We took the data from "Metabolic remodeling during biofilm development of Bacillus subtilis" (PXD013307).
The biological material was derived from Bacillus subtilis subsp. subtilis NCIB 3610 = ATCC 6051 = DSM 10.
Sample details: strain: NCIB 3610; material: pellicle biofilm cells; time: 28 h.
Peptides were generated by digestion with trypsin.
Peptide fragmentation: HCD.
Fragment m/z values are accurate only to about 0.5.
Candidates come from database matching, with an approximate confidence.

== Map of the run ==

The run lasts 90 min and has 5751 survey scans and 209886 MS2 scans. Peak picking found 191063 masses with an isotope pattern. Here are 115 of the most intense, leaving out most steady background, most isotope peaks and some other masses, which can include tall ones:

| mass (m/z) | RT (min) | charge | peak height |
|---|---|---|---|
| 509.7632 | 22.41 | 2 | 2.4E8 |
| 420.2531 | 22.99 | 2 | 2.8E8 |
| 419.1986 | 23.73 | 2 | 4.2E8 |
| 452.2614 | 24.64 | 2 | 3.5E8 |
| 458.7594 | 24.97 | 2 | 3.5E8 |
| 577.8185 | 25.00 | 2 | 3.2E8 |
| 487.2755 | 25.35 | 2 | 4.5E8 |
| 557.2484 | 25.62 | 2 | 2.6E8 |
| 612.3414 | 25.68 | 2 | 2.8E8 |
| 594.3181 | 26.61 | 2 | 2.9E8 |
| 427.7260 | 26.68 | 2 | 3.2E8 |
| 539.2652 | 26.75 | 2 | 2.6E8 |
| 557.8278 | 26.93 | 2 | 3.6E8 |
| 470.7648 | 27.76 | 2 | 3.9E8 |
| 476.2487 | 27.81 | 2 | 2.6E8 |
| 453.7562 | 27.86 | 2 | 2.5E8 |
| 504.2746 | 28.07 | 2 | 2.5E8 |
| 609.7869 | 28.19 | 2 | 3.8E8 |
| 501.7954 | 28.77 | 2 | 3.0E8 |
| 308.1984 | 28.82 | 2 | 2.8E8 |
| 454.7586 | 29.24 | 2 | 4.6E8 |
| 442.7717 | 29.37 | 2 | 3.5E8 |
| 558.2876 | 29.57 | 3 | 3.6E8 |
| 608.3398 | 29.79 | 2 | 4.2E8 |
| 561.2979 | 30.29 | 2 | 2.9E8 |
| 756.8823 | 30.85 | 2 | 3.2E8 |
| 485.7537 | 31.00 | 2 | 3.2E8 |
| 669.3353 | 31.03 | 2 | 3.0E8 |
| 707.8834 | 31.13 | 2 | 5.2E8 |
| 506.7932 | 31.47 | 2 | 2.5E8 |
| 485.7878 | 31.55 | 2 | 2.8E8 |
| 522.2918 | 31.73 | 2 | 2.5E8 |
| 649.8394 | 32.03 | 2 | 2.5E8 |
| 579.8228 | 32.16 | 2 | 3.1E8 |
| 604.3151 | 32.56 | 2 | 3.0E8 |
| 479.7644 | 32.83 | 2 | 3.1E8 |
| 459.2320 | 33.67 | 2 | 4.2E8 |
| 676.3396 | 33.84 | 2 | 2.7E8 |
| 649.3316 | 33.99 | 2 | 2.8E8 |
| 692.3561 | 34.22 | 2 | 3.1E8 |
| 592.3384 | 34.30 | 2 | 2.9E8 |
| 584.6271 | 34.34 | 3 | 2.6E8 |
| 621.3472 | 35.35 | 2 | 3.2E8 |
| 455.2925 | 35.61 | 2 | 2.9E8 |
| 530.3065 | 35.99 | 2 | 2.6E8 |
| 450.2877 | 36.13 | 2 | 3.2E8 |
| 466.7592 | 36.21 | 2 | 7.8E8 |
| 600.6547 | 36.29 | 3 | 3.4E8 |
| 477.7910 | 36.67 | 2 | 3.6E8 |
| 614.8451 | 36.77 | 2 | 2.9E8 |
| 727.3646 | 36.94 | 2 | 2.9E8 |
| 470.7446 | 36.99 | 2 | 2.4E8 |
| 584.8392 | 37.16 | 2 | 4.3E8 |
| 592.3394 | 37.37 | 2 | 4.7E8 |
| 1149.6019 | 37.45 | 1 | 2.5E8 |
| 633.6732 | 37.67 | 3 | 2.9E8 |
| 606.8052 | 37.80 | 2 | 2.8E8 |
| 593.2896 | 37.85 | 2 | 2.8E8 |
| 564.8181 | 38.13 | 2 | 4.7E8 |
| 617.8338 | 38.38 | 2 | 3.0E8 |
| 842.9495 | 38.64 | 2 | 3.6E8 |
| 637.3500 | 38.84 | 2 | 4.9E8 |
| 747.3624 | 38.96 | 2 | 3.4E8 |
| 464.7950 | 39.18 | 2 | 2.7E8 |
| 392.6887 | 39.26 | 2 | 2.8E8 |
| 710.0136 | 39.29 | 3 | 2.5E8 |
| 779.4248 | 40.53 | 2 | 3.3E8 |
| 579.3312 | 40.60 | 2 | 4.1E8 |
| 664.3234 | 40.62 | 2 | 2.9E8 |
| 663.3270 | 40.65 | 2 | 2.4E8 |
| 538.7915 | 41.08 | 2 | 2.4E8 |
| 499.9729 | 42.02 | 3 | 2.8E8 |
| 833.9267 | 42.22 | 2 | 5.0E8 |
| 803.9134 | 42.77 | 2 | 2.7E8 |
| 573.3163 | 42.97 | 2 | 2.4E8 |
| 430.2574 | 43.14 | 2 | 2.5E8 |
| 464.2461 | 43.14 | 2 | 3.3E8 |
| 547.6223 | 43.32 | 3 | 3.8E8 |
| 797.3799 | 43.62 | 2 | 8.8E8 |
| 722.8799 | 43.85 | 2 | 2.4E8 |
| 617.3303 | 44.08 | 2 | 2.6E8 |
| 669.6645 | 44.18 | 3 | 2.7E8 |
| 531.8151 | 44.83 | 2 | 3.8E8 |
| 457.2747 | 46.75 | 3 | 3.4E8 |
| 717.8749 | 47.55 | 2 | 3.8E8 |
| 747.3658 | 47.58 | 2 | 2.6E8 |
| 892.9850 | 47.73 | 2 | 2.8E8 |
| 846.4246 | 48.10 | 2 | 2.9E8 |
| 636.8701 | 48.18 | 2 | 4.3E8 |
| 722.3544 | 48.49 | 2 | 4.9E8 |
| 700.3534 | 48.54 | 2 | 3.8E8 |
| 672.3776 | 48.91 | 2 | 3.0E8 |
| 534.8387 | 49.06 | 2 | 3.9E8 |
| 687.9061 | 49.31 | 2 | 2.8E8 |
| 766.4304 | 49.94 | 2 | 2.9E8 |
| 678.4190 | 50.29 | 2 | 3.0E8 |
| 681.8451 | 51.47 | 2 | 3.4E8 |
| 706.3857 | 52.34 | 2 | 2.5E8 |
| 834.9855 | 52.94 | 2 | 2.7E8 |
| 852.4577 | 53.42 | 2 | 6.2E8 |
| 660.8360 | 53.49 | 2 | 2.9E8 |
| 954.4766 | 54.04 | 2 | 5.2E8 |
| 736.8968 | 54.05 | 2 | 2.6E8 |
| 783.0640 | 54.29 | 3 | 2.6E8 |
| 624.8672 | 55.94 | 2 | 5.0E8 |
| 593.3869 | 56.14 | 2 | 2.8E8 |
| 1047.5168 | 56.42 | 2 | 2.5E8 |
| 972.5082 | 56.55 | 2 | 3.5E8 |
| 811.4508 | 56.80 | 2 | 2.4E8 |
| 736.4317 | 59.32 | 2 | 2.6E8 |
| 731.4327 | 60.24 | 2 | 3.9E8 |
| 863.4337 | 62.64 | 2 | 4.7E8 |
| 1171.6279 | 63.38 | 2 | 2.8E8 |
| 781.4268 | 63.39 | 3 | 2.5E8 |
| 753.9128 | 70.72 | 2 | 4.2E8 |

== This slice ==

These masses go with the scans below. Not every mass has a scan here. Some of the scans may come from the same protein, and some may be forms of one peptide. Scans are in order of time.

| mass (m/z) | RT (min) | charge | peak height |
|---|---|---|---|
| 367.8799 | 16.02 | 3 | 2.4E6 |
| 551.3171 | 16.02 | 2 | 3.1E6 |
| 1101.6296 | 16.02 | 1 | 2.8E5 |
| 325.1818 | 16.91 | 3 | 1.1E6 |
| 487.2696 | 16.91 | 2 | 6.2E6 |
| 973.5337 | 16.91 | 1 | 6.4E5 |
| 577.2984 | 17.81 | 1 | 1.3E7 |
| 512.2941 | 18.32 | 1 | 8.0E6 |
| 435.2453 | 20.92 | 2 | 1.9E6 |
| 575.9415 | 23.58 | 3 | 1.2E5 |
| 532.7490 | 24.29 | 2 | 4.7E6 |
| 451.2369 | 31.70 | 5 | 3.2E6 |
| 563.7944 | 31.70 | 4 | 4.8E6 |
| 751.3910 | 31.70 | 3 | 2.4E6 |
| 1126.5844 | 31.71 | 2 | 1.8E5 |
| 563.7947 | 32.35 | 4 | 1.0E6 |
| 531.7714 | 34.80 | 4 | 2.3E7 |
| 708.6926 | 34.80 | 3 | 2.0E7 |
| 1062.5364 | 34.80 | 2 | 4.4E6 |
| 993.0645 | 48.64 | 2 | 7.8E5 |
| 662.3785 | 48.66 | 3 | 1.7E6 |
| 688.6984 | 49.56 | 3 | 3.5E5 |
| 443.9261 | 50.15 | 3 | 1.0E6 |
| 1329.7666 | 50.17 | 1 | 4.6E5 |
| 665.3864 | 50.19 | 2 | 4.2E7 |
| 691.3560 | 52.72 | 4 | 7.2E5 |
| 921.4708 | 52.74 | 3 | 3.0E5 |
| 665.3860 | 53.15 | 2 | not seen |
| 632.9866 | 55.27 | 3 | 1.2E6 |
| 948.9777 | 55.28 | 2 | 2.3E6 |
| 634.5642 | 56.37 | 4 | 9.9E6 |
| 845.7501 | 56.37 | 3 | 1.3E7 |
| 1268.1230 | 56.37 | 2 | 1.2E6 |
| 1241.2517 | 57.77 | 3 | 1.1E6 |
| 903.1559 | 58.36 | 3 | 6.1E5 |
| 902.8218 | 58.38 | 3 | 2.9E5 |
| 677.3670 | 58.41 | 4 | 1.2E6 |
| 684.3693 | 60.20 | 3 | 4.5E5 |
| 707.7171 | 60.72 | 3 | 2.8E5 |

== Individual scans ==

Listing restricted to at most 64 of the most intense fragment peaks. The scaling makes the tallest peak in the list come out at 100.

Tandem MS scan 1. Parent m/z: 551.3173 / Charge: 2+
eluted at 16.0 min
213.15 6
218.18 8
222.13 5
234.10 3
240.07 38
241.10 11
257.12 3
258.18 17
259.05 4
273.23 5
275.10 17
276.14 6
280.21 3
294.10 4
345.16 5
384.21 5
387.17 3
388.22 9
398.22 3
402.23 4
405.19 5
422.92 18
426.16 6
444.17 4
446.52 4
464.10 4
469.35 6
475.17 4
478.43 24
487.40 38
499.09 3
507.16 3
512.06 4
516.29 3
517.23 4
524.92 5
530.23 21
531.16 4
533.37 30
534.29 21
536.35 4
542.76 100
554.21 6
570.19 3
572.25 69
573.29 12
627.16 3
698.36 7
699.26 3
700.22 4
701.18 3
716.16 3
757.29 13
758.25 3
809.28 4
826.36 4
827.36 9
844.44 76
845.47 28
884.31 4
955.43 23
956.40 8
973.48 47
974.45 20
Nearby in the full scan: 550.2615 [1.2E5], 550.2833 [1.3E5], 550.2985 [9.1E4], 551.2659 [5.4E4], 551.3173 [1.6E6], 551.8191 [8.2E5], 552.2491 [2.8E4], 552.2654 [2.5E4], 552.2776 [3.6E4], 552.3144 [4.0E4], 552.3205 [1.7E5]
Plausible peptides:
1) KESGKPSLGAK, probability 0.99
Protein: Uncharacterized protein YvlB (yvlB, O34628)
Peak identities: y9 = 844.44, y6 = 572.25, y10 = 973.48, b2-H2O = 240.07, y10^2+ = 487.40, y9 isotope = 845.47, b10^2+ or y10-H2O^2+ = 478.43, b10 = 955.43, b5 = 530.23, y10 isotope = 974.45, y9^2+ = 422.92, y3 = 275.10, b2 = 258.18, y8 = 757.29, y6 isotope = 573.29, b8 = 827.36, y4 = 388.22, b10 isotope = 956.40, y2 = 218.18, y6-H2O = 554.21, b3 = 345.16, b4-H2O = 384.21, y5 = 475.17, b5 isotope = 531.16, y9-H2O = 826.36, b4 = 402.23, y8 isotope = 758.25, y3-H2O = 257.12

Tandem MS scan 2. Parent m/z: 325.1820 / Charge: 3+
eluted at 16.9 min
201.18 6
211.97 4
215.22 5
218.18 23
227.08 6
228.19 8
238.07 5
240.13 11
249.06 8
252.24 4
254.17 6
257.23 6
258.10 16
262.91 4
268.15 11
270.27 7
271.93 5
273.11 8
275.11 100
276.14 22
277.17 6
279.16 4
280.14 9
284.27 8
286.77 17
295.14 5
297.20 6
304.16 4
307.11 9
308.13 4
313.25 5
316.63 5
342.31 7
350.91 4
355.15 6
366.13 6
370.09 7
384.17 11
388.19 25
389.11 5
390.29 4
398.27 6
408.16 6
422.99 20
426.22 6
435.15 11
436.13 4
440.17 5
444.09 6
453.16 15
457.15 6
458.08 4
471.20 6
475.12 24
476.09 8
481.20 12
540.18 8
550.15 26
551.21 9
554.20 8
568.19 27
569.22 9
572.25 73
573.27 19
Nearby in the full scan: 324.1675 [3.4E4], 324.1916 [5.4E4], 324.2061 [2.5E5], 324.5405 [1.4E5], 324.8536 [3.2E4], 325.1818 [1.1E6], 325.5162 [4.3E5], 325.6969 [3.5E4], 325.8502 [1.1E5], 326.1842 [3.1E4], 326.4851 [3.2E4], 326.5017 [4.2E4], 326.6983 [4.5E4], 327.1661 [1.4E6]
Against scan 1, this peptide measures about 128.10 Da lighter. The peaks in common include scan 1's y2, y3, y4, y6 and y9^2+.
Plausible peptides:
1) ESGKPSLGAK, probability 0.99
Protein: Uncharacterized protein YvlB (yvlB, O34628)
Peak identities: y3 = 275.11, y6 = 572.25, b6-H2O = 568.19, y4 = 388.19, y2 = 218.18, y9^2+ = 422.99, y6 isotope = 573.27, y6^2+ = 286.77, y3-NH3 = 258.10, b5-H2O = 481.20, b4-H2O = 384.17, b6-H2O isotope = 569.22, y4 isotope = 389.11

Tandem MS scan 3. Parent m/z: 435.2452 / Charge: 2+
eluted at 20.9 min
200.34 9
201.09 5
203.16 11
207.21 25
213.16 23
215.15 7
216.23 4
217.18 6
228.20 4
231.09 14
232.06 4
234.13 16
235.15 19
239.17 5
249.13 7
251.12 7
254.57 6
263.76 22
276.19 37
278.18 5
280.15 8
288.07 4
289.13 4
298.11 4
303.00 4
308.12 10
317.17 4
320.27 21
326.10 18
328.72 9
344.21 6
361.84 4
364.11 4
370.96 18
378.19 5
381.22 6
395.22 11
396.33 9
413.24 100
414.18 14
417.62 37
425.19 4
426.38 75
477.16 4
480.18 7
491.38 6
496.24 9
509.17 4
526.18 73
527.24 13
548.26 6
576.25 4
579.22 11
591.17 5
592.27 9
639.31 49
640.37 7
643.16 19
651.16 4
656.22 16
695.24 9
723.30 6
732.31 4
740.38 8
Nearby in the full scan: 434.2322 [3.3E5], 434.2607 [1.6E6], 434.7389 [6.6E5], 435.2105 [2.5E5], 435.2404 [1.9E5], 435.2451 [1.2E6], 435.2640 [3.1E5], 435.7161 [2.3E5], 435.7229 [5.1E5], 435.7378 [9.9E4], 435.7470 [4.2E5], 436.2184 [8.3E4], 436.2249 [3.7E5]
Plausible peptides:
1) ETLLHTR, probability 0.99
Protein: Uncharacterized protein YsmA (ysmA, P11469)
Peak identities: y3 = 413.24, precursor-H2O^2+ = 426.38, y4 = 526.18, y5 = 639.31, y2 = 276.19, b2-H2O = 213.16, y4^2+ = 263.76, y5^2+ = 320.27, y6^2+ = 370.96, b3-H2O = 326.10, y3 isotope = 414.18, b2 = 231.09, y4 isotope = 527.24, y3-H2O = 395.22, a2 = 203.16, b6 = 695.24, y6 = 740.38, y5 isotope = 640.37, b3 = 344.21, b5-H2O = 576.25

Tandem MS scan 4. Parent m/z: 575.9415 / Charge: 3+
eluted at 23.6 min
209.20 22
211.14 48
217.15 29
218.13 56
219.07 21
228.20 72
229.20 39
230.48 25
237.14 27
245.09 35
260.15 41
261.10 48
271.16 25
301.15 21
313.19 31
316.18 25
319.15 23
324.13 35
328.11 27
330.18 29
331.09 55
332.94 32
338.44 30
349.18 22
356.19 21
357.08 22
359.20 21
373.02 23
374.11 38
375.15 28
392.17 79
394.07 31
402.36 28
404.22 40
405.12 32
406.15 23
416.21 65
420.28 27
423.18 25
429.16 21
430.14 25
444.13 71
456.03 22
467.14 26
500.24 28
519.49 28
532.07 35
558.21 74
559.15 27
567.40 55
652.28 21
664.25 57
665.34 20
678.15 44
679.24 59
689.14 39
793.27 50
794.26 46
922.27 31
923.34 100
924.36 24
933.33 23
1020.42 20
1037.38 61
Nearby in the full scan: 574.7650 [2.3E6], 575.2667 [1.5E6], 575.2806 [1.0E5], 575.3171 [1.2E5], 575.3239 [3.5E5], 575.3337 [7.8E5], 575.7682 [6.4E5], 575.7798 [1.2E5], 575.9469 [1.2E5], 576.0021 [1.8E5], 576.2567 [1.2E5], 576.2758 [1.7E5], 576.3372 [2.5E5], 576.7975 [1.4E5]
Plausible peptides:
1) SVHVHDEEEPFTTAK, probability 0.99
Protein: Uncharacterized protein YvlB (yvlB, O34628)
Peak identities: y6 = 664.25, y2 = 218.13, y5 = 567.40, y7 = 793.27, b3 = 324.13, b9^2+ = 532.07, y8 = 922.27, b6^2+ = 338.44, y4 = 420.28, b8^2+ = 467.14, b4 = 423.18, b8 = 933.33, y3 = 319.15, y3-H2O = 301.15, y11^2+ = 652.28, y6 isotope = 665.34

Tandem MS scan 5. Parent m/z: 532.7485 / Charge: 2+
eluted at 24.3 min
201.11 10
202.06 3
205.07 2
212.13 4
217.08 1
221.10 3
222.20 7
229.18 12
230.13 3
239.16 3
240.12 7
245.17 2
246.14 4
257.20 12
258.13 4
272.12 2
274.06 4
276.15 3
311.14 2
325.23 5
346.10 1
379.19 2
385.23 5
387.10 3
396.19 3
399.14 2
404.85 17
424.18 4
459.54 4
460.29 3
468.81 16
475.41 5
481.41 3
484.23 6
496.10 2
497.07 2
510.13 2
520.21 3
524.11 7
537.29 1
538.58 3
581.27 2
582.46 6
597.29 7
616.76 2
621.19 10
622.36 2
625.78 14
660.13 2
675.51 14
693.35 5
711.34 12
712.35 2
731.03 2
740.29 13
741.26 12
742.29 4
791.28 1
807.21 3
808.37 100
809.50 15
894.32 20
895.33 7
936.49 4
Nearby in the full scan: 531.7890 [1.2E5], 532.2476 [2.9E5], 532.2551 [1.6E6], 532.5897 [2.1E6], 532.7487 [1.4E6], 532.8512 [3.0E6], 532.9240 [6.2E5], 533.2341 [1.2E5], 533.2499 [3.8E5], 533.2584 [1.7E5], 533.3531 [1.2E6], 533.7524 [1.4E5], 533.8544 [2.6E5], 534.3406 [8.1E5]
Plausible peptides:
1) AVSWTDEEK, probability 0.90
Protein: Uncharacterized protein YsmA (ysmA, P11469)
Peak identities: y7 = 894.32, y5 = 621.19, y7 isotope = 895.33, b3-H2O = 240.12, y6 = 807.21, y3-H2O = 387.10, y2 = 276.15, y4 = 520.21, y5 isotope = 622.36

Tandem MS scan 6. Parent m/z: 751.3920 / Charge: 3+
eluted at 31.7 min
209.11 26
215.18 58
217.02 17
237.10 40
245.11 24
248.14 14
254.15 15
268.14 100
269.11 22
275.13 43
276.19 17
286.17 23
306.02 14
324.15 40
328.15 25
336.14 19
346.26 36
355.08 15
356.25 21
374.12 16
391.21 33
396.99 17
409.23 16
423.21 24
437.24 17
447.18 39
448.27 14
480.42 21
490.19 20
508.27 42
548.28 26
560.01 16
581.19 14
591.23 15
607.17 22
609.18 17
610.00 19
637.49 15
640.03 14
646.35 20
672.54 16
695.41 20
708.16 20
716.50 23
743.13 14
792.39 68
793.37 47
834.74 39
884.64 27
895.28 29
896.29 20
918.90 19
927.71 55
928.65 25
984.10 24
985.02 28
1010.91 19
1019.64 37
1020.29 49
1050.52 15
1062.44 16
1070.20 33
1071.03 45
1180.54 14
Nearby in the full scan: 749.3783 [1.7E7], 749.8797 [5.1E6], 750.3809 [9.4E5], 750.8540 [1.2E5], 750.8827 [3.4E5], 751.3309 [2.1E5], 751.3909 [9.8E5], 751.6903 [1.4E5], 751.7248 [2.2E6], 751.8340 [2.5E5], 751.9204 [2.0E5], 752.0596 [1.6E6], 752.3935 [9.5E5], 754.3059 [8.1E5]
Plausible peptides:
1) ITALSVHVHDEEEPFTTAKK, probability 0.99
Protein: Uncharacterized protein YvlB (yvlB, O34628)
Peak identities: b3-H2O = 268.14, y7 = 792.39, b2 = 215.18, y16^2+ = 927.71, y2 = 275.13, y4 = 447.18, y14^2+ = 834.74, y18^2+ = 1019.64, y3 = 346.26, y19^2+ = 1070.20, y5 = 548.28, y3-H2O = 328.15, y17^2+ = 984.10, y12^2+ = 716.50, b3 = 286.17, y6 = 695.41, y9 = 1050.52, y4 isotope = 448.27

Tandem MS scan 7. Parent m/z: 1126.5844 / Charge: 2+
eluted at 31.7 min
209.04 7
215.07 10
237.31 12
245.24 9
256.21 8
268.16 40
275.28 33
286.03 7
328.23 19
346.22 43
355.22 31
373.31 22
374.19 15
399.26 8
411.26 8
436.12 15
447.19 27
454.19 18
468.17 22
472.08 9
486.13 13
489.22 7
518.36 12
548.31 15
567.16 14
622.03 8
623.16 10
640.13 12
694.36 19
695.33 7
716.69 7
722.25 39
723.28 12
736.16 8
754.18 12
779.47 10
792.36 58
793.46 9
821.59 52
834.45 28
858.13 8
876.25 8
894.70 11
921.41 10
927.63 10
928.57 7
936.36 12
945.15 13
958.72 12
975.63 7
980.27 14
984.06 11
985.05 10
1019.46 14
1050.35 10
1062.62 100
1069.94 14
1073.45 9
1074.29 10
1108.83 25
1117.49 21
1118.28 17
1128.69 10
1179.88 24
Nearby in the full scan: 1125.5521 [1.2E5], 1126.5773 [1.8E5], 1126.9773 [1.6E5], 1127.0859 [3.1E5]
Same neutral mass as scan 6, in a different charge state and at about the same time. Recurring here: scan 6's y5, y7, y9, y12^2+, y14^2+, y16^2+, y17^2+ and y18^2+.
Plausible peptides:
1) ITALSVHVHDEEEPFTTAKK, probability 0.99
Protein: Uncharacterized protein YvlB (yvlB, O34628)
Peak identities: y7 = 792.36, b8 = 821.59, y3 = 346.22, b3-H2O = 268.16, b7 = 722.25, y2 = 275.28, y14^2+ = 834.45, y4 = 447.19, b5-H2O = 468.17, precursor-H2O^2+ = 1117.49, a7 = 694.36, y3-H2O = 328.23, y5 = 548.31, y18^2+ = 1019.46, b5 = 486.13, b9 = 958.72, b7 isotope = 723.28, y17^2+ = 984.06, b2 = 215.07, y8 = 921.41, y9 = 1050.35, y16^2+ = 927.63, b10 = 1073.45, b4 = 399.26, y12^2+ = 716.69, b3 = 286.03

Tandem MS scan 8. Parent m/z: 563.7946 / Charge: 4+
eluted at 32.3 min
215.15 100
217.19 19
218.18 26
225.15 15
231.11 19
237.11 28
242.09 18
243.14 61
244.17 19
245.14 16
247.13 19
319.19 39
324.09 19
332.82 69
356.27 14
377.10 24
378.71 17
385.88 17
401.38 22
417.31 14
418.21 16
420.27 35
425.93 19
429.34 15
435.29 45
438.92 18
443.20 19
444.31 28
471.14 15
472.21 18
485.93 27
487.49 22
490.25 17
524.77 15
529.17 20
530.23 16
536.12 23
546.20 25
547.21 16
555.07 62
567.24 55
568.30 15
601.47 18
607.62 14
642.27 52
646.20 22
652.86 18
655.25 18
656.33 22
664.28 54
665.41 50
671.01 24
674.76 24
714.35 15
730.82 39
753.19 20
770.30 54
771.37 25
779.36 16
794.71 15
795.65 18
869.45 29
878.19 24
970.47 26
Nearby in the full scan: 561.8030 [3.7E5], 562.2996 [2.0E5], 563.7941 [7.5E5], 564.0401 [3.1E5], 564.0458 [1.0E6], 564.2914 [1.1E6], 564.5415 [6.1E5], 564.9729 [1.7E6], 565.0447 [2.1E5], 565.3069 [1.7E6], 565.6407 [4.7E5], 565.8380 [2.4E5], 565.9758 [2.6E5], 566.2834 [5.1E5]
Compared with scan 4, this peptide measures about 526.35 Da heavier. Recurring here: that scan's y2, y3, y4, y5 and y6. Moved by the same mass, divided by the ion's charge: scan 4's b6^2+ to 601.47 (b11^2+ here).
Plausible peptides:
1) KITALSVHVHDEEEPFTTAK, probability 0.99
Protein: Uncharacterized protein YvlB (yvlB, O34628)
Peak identities: y6^2+ = 332.82, y5 = 567.24, y6 = 664.28, y13^2+ = 770.30, y11^3+ = 435.29, b13^2+ = 730.82, y3 = 319.19, y4 = 420.27, y2 = 218.18, b8^2+ = 425.93, b11^2+ = 601.47, b2 = 242.09, b2-NH3 = 225.15, y5 isotope = 568.30

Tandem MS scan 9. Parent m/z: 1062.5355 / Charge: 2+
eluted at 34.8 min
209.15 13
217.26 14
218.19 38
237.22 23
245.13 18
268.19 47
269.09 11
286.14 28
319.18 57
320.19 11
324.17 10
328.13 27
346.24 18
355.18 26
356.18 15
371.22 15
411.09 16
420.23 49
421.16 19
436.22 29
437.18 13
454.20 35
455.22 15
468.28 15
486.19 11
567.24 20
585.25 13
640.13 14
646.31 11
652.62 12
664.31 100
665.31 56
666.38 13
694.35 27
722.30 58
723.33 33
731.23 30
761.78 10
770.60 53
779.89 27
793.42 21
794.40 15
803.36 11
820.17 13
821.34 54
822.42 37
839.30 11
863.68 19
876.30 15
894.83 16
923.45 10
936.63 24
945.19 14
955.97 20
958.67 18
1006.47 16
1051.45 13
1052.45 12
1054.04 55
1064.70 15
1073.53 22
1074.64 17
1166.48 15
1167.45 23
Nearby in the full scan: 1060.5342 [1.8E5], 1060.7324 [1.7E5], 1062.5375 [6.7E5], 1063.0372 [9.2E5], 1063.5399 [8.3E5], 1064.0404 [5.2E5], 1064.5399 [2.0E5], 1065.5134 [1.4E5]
Compared with scan 8, this peptide measures about 128.09 Da lighter. The peaks in common include scan 8's y2, y3, y4, y5, y6 and y13^2+.
Plausible peptides:
1) ITALSVHVHDEEEPFTTAK, probability 0.99
Protein: Uncharacterized protein YvlB (yvlB, O34628)
Peak identities: y6 = 664.31, b7 = 722.30, y3 = 319.18, y6 isotope = 665.31, b8 = 821.34, y13^2+ = 770.60, y4 = 420.23, b3-H2O = 268.19, y2 = 218.19, b8 isotope = 822.42, b7 isotope = 723.33, b3 = 286.14, a7 = 694.35, b10 = 1073.53, y7 = 793.42, y5 = 567.24, y4 isotope = 421.16, b9 = 958.67, b10 isotope = 1074.64, y10 = 1166.48, a4 = 371.22, b5-H2O = 468.28, b6 = 585.25, y9 = 1051.45, y6-H2O = 646.31, b5 = 486.19, b8-H2O = 803.36

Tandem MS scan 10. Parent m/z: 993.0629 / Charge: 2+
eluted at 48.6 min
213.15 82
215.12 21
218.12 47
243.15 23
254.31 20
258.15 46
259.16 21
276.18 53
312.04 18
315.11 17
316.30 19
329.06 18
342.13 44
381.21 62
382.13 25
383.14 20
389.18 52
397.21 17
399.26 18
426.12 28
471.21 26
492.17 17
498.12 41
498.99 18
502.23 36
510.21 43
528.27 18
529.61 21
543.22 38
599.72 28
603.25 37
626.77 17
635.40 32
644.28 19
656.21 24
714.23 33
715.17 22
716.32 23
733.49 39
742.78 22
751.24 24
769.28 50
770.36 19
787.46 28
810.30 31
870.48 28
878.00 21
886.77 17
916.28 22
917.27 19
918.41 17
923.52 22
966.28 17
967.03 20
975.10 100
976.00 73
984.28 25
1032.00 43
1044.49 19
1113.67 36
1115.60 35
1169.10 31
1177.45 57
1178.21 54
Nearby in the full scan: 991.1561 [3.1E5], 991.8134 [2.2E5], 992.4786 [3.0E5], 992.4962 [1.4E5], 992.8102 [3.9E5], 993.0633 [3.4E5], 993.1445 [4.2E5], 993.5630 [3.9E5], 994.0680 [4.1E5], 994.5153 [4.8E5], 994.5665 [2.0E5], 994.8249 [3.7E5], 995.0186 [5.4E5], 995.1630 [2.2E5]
Plausible peptides:
1) LVEEGKLTAQEALTLIEK, probability 0.99
Protein: Uncharacterized protein YvlB (yvlB, O34628)
Peak identities: b2 = 213.15, y2 = 276.18, y3 = 389.18, b7 = 769.28, b3 = 342.13, b5-H2O = 510.21, y5 = 603.25, y4 = 502.23, y10 = 1115.60, b12^2+ = 635.40, b11^2+ or y11-H2O^2+ = 599.72, y7 = 787.46, b8 = 870.48, b4 = 471.21, precursor-H2O^2+ = 984.28, b6 = 656.21, y6 = 716.32, b9-H2O = 923.52, y9 = 1044.49, b5 = 528.27

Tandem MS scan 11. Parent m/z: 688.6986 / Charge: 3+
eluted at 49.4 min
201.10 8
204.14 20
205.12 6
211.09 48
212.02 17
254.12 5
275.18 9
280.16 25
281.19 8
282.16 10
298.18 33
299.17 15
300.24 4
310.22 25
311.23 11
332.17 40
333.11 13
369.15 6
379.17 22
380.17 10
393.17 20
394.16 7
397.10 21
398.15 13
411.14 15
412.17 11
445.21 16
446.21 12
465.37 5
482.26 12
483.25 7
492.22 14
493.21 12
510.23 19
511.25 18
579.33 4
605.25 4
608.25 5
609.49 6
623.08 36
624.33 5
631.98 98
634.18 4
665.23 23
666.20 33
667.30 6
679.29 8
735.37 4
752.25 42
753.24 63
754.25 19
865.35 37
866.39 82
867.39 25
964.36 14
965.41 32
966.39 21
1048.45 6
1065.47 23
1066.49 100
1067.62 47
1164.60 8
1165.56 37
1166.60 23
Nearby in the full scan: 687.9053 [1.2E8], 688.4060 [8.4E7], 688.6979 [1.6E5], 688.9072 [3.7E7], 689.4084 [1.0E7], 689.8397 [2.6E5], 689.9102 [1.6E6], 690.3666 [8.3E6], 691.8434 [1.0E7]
Plausible peptides:
1) SNNIYGLTTHETIKLMTK, probability 0.45
2) another sequence or form, probability 0.55
Protein: Uncharacterized protein (SC09_contig8orf00093, A0A0D1IWT9), if the peptide is right
Peak identities: b3-H2O = 298.18, b12^2+ = 666.20, y3 = 379.17, b4-H2O = 411.14, y4 = 492.22, b9 = 964.36

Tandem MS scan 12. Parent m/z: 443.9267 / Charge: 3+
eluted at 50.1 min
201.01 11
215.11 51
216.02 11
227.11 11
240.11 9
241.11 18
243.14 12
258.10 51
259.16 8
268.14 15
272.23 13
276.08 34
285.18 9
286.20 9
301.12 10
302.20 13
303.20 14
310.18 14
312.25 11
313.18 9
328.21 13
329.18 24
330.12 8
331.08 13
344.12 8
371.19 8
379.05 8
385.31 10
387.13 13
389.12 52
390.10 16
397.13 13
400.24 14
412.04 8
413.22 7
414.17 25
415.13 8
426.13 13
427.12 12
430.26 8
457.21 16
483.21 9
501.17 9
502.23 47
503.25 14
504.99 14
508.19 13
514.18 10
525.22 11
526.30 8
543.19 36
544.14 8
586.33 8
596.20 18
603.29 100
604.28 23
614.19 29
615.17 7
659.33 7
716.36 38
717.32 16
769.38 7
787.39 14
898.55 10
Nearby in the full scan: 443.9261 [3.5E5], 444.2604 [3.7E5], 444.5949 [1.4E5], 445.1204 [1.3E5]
Compared with scan 10, the neutral mass is about 655.35 Da lighter. Shared peaks include that scan's y2, y3, y4, y5, y6 and y7. Shifted by that mass: that scan's b8 to 215.11 (b2 here).
Plausible peptides:
1) LTAQEALTLIEK, probability 0.99
Protein: Uncharacterized protein YvlB (yvlB, O34628)
Peak identities: y5 = 603.29, y3 = 389.12, a3 = 258.10, b2 = 215.11, y4 = 502.23, y6 = 716.36, b5 = 543.19, y2 = 276.08, b6 = 614.19, b4 = 414.17, y5 isotope = 604.28, b6-H2O = 596.20, y3 isotope = 390.10, y6 isotope = 717.32, y4 isotope = 503.25, y7 = 787.39, b4-NH3 = 397.13, b5-H2O = 525.22, b5 isotope = 544.14, b4 isotope = 415.13, y3-H2O = 371.19, b6 isotope = 615.17, y7-H2O = 769.38

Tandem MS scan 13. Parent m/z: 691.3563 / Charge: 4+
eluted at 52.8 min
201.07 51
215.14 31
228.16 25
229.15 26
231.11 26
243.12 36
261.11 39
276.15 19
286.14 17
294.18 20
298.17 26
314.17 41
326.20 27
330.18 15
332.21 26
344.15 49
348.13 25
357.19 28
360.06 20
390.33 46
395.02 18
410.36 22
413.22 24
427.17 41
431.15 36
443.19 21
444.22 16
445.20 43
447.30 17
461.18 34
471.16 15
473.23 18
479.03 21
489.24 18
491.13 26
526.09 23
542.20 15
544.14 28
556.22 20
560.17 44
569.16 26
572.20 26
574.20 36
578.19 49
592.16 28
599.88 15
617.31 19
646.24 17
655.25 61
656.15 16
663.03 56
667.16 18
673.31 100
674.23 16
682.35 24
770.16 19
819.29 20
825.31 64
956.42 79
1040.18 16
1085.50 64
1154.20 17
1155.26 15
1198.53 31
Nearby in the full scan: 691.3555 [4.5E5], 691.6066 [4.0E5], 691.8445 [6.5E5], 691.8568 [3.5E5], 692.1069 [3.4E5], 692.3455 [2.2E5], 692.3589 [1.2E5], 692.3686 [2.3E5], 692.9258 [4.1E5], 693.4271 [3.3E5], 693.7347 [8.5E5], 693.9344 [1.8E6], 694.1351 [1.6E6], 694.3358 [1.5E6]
Plausible peptides:
1) VKEVDLDLNFGHAYDVQHIFQFK, probability 0.99
Protein: Uncharacterized protein YvlB (yvlB, O34628)
Peak identities: y10^2+ = 663.03, b3 = 357.19, y4 = 569.16, b2 = 228.16, y5 = 682.35, y6^2+ = 410.36, y6 = 819.29, y2 = 294.18, y2-H2O = 276.15, b5^2+ = 286.14, y19^2+ = 1154.20, y17^2+ = 1040.18

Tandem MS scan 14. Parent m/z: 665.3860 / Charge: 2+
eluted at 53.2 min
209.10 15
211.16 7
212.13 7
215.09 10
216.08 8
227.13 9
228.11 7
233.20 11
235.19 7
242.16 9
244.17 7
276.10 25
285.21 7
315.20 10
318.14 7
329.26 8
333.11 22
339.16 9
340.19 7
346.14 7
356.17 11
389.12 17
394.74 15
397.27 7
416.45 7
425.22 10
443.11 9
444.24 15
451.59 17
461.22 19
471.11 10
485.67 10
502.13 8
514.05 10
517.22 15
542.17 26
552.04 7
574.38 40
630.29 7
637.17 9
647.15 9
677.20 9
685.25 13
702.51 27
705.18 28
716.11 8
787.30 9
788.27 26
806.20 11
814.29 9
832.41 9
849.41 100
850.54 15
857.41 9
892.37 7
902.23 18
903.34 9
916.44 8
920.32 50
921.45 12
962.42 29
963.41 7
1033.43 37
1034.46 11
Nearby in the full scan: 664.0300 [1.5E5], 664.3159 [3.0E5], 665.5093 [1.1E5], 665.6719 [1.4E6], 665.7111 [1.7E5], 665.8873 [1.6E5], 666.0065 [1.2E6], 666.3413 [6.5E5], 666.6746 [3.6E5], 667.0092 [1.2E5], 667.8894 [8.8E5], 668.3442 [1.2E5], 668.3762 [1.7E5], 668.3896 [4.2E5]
The same neutral mass as scan 12, in a different charge state, but 3 min later. Recurring here: scan 12's b2, y2, y3, y4 and y7.
Plausible peptides:
1) LTAQEALTLIEK, probability 0.90
Protein: Uncharacterized protein YvlB (yvlB, O34628)
Peak identities: y2 = 276.10, y3 = 389.12, b2 = 215.09, y7 = 787.30, y8 = 916.44, y4 = 502.13, b4-NH3 = 397.27

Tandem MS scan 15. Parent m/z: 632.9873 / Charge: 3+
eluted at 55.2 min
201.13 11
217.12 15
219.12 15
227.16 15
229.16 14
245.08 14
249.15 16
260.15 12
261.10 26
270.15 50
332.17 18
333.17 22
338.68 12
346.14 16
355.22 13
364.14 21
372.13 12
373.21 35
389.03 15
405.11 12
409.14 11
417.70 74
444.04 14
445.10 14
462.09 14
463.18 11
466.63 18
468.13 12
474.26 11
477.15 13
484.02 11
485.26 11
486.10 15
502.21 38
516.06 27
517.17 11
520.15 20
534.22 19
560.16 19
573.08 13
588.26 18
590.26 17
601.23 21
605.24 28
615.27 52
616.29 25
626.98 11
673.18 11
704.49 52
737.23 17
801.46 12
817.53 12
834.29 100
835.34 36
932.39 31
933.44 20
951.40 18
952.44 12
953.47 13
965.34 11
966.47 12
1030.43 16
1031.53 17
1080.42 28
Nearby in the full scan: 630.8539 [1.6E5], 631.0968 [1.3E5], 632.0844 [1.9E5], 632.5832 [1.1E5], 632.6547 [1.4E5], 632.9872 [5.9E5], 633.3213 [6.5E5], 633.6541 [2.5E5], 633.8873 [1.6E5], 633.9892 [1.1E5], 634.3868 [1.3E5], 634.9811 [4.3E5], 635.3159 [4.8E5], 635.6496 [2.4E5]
Plausible peptides:
1) MKLPAYIDMPFQEWK, probability 0.99
Protein: Uncharacterized protein YsmA (ysmA, P11469)
Peak identities: y6 = 834.29, y6^2+ = 417.70, b6 = 704.49, y6 isotope = 835.34, b3 = 373.21, b8 = 932.39, y8 = 1080.42, y2 = 333.17, b8 isotope = 933.44, b8^2+ = 466.63, y5 = 737.23, y4 = 590.26, y3 = 462.09, b3-H2O = 355.22, b2 = 260.15, y7 = 965.34, precursor-H2O^3+ = 626.98, b7^2+ = 409.14

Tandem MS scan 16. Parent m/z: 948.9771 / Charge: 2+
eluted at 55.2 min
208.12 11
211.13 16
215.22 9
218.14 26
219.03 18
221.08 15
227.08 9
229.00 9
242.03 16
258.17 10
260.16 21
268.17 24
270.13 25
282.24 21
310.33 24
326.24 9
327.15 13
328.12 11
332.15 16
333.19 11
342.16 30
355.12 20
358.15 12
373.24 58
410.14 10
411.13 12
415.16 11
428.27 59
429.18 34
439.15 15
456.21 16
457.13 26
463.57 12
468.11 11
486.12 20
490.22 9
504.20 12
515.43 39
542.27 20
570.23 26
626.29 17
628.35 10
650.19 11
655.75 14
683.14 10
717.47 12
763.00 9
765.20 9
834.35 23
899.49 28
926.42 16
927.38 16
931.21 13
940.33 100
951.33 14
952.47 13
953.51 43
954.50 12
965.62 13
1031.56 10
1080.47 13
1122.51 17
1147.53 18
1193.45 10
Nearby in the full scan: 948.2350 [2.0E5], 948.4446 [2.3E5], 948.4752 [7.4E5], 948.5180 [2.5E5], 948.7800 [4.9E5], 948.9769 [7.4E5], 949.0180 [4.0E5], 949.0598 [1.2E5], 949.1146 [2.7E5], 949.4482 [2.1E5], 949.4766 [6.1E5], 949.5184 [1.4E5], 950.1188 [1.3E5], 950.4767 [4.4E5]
Same neutral mass as scan 15, at another charge and at about the same time. Recurring here: that scan's b2, b3, y6, y7 and y8.
Plausible peptides:
1) MKLPAYIDMPFQEWK, probability 0.99
Protein: Uncharacterized protein YsmA (ysmA, P11469)
Peak identities: precursor-H2O^2+ = 940.33, b3 = 373.24, y6 = 834.35, b2 = 260.16, b3-H2O = 355.12, b2-H2O = 242.03, y7 = 965.62, y8 = 1080.47, y9 = 1193.45, y12^2+ = 763.00

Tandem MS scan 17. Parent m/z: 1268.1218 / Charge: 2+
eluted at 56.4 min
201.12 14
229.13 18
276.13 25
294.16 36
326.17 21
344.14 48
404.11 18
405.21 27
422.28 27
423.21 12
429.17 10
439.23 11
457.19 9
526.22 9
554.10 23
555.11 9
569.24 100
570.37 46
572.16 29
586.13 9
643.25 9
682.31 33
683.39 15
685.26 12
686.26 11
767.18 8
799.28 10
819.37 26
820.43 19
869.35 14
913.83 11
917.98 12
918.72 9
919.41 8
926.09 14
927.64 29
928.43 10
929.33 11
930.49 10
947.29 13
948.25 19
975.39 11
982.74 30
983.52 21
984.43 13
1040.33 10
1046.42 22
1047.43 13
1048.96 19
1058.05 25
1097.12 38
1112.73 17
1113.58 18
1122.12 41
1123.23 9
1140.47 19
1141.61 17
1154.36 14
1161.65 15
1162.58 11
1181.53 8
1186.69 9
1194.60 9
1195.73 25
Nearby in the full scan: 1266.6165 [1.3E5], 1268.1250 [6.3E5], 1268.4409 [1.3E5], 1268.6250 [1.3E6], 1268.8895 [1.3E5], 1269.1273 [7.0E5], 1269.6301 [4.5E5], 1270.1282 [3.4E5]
Relative to scan 13, this peptide measures about 227.17 Da lighter. Recurring here: that scan's y2, y4, y5 and y6.
Plausible peptides:
1) EVDLDLNFGHAYDVQHIFQFK, probability 0.99
Protein: Uncharacterized protein YvlB (yvlB, O34628)
Peak identities: y4 = 569.24, b3 = 344.14, y4 isotope = 570.37, y2 = 294.16, y5 = 682.31, y16^2+ = 982.74, b5 = 572.16, y3 = 422.28, y6 = 819.37, y2-H2O = 276.13, b5-H2O = 554.10, y8 = 1046.42, b3-H2O = 326.17, b10 = 1140.47, y3-H2O = 404.11, b2 = 229.13, b10 isotope = 1141.61, y5 isotope = 683.39, y9 = 1161.65, y15^2+ = 926.09, a2 = 201.12, y8 isotope = 1047.43, b6 = 685.26, y9 isotope = 1162.58, b4-H2O = 439.23, b8-NH3 = 929.33, a9 = 975.39, b7 = 799.28, a4 = 429.17, b5-H2O isotope = 555.11, b4 = 457.19

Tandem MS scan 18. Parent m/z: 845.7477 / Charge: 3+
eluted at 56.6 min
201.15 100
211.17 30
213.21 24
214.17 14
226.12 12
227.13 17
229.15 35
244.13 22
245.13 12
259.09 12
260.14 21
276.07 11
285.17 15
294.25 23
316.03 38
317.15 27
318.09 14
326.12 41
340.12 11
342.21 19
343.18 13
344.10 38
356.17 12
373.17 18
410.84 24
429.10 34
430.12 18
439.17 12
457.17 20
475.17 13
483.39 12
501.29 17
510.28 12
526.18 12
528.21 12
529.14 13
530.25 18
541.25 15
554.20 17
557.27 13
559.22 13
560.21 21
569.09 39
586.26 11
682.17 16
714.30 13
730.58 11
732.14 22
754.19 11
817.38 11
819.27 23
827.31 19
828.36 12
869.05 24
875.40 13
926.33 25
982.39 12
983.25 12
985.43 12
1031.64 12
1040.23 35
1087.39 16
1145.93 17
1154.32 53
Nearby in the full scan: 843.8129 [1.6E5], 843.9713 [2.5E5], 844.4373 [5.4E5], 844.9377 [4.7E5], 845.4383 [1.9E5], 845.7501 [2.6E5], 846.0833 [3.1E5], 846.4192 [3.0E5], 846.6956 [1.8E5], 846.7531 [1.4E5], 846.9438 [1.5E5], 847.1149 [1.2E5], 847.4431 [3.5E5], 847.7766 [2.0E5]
Same neutral mass as scan 17, in a different charge state and at about the same time. Recurring here: that scan's b3, b4, y2, y4, y5, y6, y15^2+ and y16^2+.
Plausible peptides:
1) EVDLDLNFGHAYDVQHIFQFK, probability 0.99
Protein: Uncharacterized protein YvlB (yvlB, O34628)
Peak identities: a2 = 201.15, y19^2+ = 1154.32, b3-H2O = 326.12, y4 = 569.09, a3 = 316.03, b3 = 344.10, b2 = 229.15, y17^2+ = 1040.23, y15^2+ = 926.33, y14^2+ = 869.05, y2 = 294.25, y6 = 819.27, b4 = 457.17, b5-H2O = 554.20, y5 = 682.17, y4^2+ = 285.17, b9-H2O = 985.43, b4-H2O = 439.17, y16^2+ = 982.39

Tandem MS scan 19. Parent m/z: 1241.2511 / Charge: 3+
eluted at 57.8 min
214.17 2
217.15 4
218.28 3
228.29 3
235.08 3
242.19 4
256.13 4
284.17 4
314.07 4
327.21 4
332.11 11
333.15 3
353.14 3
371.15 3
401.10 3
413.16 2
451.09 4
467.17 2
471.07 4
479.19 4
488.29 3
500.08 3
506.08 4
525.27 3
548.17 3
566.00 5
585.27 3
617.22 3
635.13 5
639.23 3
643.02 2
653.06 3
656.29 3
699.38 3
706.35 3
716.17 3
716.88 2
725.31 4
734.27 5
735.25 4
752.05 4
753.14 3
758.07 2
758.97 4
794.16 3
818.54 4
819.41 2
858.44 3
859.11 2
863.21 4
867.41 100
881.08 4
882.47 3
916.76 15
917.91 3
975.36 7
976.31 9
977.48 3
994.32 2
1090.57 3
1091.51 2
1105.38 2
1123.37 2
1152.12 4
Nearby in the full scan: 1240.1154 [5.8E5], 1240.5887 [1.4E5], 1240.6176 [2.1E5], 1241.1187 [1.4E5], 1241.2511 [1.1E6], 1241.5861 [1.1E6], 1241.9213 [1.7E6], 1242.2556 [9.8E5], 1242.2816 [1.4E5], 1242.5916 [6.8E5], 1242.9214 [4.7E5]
Plausible peptides:
1) DTDFSSVELQIANGSVNIVPWEDDDIRAEC(cam)QAK, probability 0.98
Protein: Uncharacterized protein YvlB (yvlB, O34628)
Peak identities: y23^3+ = 867.41, y15^2+ = 916.76, b3 = 332.11, b9-H2O = 976.31, y8 = 975.36, b5 = 566.00, b7 = 752.05, y4 = 506.08, b8-H2O = 863.21, b7 isotope = 753.14, b9-H2O isotope = 977.48, b6 = 653.06, b10-NH3 = 1105.38, b9 = 994.32

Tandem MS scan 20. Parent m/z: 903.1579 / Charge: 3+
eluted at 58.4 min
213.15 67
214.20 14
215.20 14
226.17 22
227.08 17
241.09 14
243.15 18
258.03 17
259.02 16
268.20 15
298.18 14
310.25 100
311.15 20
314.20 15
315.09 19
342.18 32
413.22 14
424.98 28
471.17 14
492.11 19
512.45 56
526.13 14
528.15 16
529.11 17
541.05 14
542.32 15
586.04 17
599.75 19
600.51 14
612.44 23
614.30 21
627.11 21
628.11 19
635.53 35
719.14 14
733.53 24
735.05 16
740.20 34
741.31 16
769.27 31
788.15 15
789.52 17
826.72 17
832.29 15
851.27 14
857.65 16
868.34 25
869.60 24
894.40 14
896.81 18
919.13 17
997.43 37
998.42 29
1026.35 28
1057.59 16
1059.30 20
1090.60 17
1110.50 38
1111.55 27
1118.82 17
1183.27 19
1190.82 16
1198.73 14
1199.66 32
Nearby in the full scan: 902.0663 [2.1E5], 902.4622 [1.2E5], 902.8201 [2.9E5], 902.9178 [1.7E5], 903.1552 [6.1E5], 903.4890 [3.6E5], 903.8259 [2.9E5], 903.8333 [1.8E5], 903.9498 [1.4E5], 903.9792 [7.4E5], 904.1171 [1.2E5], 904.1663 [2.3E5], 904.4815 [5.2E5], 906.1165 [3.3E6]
Plausible peptides:
1) LVEEGKLTAQEALTLIEKLDSDYK with an M+1 precursor, probability 0.99
Protein: Uncharacterized protein YvlB (yvlB, O34628)
Peak identities: y2 = 310.25, b2 = 213.15, y4 = 512.45, y9 = 1110.50, y8 = 997.43, b12^2+ = 635.53, y6 = 740.20, b3 = 342.18, b7 = 769.27, y8 isotope = 998.42, y3 = 424.98, y18^2+ = 1026.35, y9 isotope = 1111.55, y7 = 868.34, b14-H2O^2+ = 733.53, y10^2+ = 612.44, y5 = 627.11, b11^2+ = 599.75, y21^2+ = 1183.27, precursor-H2O^3+ = 896.81, y16^2+ = 919.13, y20^2+ = 1118.82, b5 = 528.15, y6 isotope = 741.31, y22^3+ = 832.29, a3 or y5^2+ = 314.20, b4 = 471.17

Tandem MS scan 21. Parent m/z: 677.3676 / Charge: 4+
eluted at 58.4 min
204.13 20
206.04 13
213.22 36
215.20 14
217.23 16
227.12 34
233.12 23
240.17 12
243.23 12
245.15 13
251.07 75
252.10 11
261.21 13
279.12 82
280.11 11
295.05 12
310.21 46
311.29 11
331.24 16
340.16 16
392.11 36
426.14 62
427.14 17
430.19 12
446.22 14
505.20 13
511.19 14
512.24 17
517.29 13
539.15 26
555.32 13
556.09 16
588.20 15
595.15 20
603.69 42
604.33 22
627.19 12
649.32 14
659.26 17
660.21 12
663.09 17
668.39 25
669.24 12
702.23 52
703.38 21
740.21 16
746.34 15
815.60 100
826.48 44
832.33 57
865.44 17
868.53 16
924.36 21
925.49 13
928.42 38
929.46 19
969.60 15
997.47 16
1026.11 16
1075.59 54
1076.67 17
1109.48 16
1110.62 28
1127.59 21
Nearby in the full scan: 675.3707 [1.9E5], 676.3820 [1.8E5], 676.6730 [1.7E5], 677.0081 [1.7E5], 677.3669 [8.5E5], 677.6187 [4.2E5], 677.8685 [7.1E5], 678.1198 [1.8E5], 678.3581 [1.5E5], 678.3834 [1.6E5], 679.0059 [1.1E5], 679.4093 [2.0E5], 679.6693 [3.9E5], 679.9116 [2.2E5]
Compared with scan 10, the neutral mass is about 721.33 Da heavier. The peaks in common include that scan's b2. Moved by the same mass: that scan's y2 to 997.47 (y8 here), y3 to 1110.62 (y9 here).
Plausible peptides:
1) LVEEGKLTAQEALTLIEKLDSDYK, probability 0.99
Protein: Uncharacterized protein YvlB (yvlB, O34628)
Peak identities: y22^3+ = 832.33, y2 = 310.21, b2 = 213.22, y9 = 1110.62, y23^3+ = 865.44, y11^2+ = 663.09, y4 = 512.24, y7 = 868.53, y8 = 997.47, y9^2+ = 556.09, y18^2+ = 1026.11, y17^2+ = 969.60, y5 = 627.19

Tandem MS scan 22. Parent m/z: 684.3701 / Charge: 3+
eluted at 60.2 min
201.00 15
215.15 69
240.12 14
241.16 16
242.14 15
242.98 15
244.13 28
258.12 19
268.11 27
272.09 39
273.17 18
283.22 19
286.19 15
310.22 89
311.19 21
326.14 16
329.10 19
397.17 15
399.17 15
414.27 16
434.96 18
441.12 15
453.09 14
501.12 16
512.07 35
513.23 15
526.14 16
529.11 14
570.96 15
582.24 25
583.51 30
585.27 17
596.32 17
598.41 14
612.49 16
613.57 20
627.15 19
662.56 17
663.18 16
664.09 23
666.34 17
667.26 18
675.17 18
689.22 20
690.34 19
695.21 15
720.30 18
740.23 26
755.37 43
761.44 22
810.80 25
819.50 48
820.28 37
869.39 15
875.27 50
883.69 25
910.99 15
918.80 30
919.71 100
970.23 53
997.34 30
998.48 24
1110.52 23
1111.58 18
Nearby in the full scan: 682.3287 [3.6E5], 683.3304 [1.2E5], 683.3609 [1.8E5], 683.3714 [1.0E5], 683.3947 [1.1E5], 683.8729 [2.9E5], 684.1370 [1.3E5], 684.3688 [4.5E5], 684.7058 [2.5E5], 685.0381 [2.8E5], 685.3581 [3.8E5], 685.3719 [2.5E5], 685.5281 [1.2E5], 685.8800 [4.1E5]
Compared with scan 21, the neutral mass is about 655.35 Da lighter. The peaks in common include scan 21's y2, y4, y5, y8, y9 and y11^2+.
Plausible peptides:
1) LTAQEALTLIEKLDSDYK, probability 0.99
Protein: Uncharacterized protein YvlB (yvlB, O34628)
Peak identities: y2 = 310.22, b2 = 215.15, y14^2+ = 819.50, y13^2+ = 755.37, b5^2+ = 272.09, y4 = 512.07, b11-H2O^2+ or y15-H2O^3+ = 583.51, y8 = 997.34, y16^2+ = 918.80, b3-H2O = 268.11, y6 = 740.23, y15^2+ = 883.69, y8 isotope = 998.48, y9 = 1110.52, a3 = 258.12, y5 = 627.15, y9 isotope = 1111.58, b6-H2O = 596.32, b4 = 414.27, y11^2+ = 663.18, b5-NH3 = 526.14, y10^2+ = 612.49, y4 isotope = 513.23, b3 = 286.19, b4-NH3 = 397.17

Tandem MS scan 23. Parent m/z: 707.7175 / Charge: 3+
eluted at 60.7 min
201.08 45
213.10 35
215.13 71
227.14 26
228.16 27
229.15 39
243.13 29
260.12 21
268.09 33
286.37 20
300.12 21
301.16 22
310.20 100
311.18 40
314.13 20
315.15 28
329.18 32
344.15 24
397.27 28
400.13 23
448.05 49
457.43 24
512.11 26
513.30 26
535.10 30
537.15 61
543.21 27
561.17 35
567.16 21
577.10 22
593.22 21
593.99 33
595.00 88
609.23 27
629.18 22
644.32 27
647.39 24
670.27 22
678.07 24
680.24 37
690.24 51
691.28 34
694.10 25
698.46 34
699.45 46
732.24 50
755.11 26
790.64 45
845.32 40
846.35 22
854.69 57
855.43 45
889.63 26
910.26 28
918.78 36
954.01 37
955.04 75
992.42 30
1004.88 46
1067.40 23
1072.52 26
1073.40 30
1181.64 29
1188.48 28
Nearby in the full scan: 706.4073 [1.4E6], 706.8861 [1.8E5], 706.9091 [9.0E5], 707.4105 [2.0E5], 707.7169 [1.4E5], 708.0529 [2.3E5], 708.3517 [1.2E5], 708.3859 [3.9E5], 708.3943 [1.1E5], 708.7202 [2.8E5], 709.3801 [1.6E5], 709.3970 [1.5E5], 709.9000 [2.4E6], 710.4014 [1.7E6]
Plausible peptides: no peptide assigned

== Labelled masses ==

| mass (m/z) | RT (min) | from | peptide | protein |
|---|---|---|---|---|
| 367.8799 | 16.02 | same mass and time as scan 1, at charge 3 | KESGKPSLGAK | yvlB |
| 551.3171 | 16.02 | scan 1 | KESGKPSLGAK | yvlB |
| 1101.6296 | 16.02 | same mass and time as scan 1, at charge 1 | KESGKPSLGAK | yvlB |
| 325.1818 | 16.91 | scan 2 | ESGKPSLGAK | yvlB |
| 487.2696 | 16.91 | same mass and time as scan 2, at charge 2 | ESGKPSLGAK | yvlB |
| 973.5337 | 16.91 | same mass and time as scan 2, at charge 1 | ESGKPSLGAK | yvlB |
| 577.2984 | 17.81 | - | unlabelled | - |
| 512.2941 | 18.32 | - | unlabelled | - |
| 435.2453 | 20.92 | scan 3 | ETLLHTR | ysmA |
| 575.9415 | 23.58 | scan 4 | SVHVHDEEEPFTTAK | yvlB |
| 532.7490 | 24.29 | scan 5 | AVSWTDEEK | ysmA |
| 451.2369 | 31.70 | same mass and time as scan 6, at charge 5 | ITALSVHVHDEEEPFTTAKK | yvlB |
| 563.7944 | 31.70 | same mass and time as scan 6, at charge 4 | ITALSVHVHDEEEPFTTAKK | yvlB |
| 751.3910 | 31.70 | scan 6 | ITALSVHVHDEEEPFTTAKK | yvlB |
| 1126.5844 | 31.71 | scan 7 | ITALSVHVHDEEEPFTTAKK | yvlB |
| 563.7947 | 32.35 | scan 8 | KITALSVHVHDEEEPFTTAK | yvlB |
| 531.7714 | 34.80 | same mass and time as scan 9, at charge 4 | ITALSVHVHDEEEPFTTAK | yvlB |
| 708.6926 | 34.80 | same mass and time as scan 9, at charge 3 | ITALSVHVHDEEEPFTTAK | yvlB |
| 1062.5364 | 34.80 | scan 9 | ITALSVHVHDEEEPFTTAK | yvlB |
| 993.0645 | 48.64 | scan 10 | LVEEGKLTAQEALTLIEK | yvlB |
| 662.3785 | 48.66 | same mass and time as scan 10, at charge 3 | LVEEGKLTAQEALTLIEK | yvlB |
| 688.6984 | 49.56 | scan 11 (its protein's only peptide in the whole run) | SNNIYGLTTHETIKLMTK (only a guess) | Uncharacterized protein (A0A0D1IWT9), if the peptide is right (rests on one peptide) |
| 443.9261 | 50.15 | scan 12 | LTAQEALTLIEK | yvlB |
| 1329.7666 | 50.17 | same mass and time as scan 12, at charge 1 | LTAQEALTLIEK | yvlB |
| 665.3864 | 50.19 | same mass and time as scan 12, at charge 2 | LTAQEALTLIEK | yvlB |
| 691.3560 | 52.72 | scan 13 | VKEVDLDLNFGHAYDVQHIFQFK | yvlB |
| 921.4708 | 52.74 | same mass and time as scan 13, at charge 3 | VKEVDLDLNFGHAYDVQHIFQFK | yvlB |
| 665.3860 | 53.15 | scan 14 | LTAQEALTLIEK | yvlB |
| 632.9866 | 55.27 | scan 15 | MKLPAYIDMPFQEWK | ysmA |
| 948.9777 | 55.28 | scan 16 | MKLPAYIDMPFQEWK | ysmA |
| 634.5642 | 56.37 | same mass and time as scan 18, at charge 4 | EVDLDLNFGHAYDVQHIFQFK | yvlB |
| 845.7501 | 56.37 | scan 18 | EVDLDLNFGHAYDVQHIFQFK | yvlB |
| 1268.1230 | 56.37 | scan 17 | EVDLDLNFGHAYDVQHIFQFK | yvlB |
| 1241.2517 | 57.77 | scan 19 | DTDFSSVELQIANGSVNIVPWEDDDIRAEC(cam)QAK | yvlB |
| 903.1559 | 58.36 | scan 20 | LVEEGKLTAQEALTLIEKLDSDYK with an M+1 precursor | yvlB |
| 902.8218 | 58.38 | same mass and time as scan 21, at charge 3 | LVEEGKLTAQEALTLIEKLDSDYK | yvlB |
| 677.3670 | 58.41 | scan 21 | LVEEGKLTAQEALTLIEKLDSDYK | yvlB |
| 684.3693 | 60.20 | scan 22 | LTAQEALTLIEKLDSDYK | yvlB |
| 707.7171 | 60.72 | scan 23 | unlabelled | - |

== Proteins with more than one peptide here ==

- Scans 1, 2, 4, 6, 7, 8, 9, 10, 12, 13, 14, 17, 18, 19, 20, 21 and 22: 13 peptides of Uncharacterized protein YvlB (yvlB, O34628). These scans cover residues 11-34, 39-69 and 81-136 of its 365 residues.
- Scans 3, 5, 15 and 16: 3 peptides of Uncharacterized protein YsmA (ysmA, P11469). These scans cover residues 1-15 and 132-147 of its 147 residues.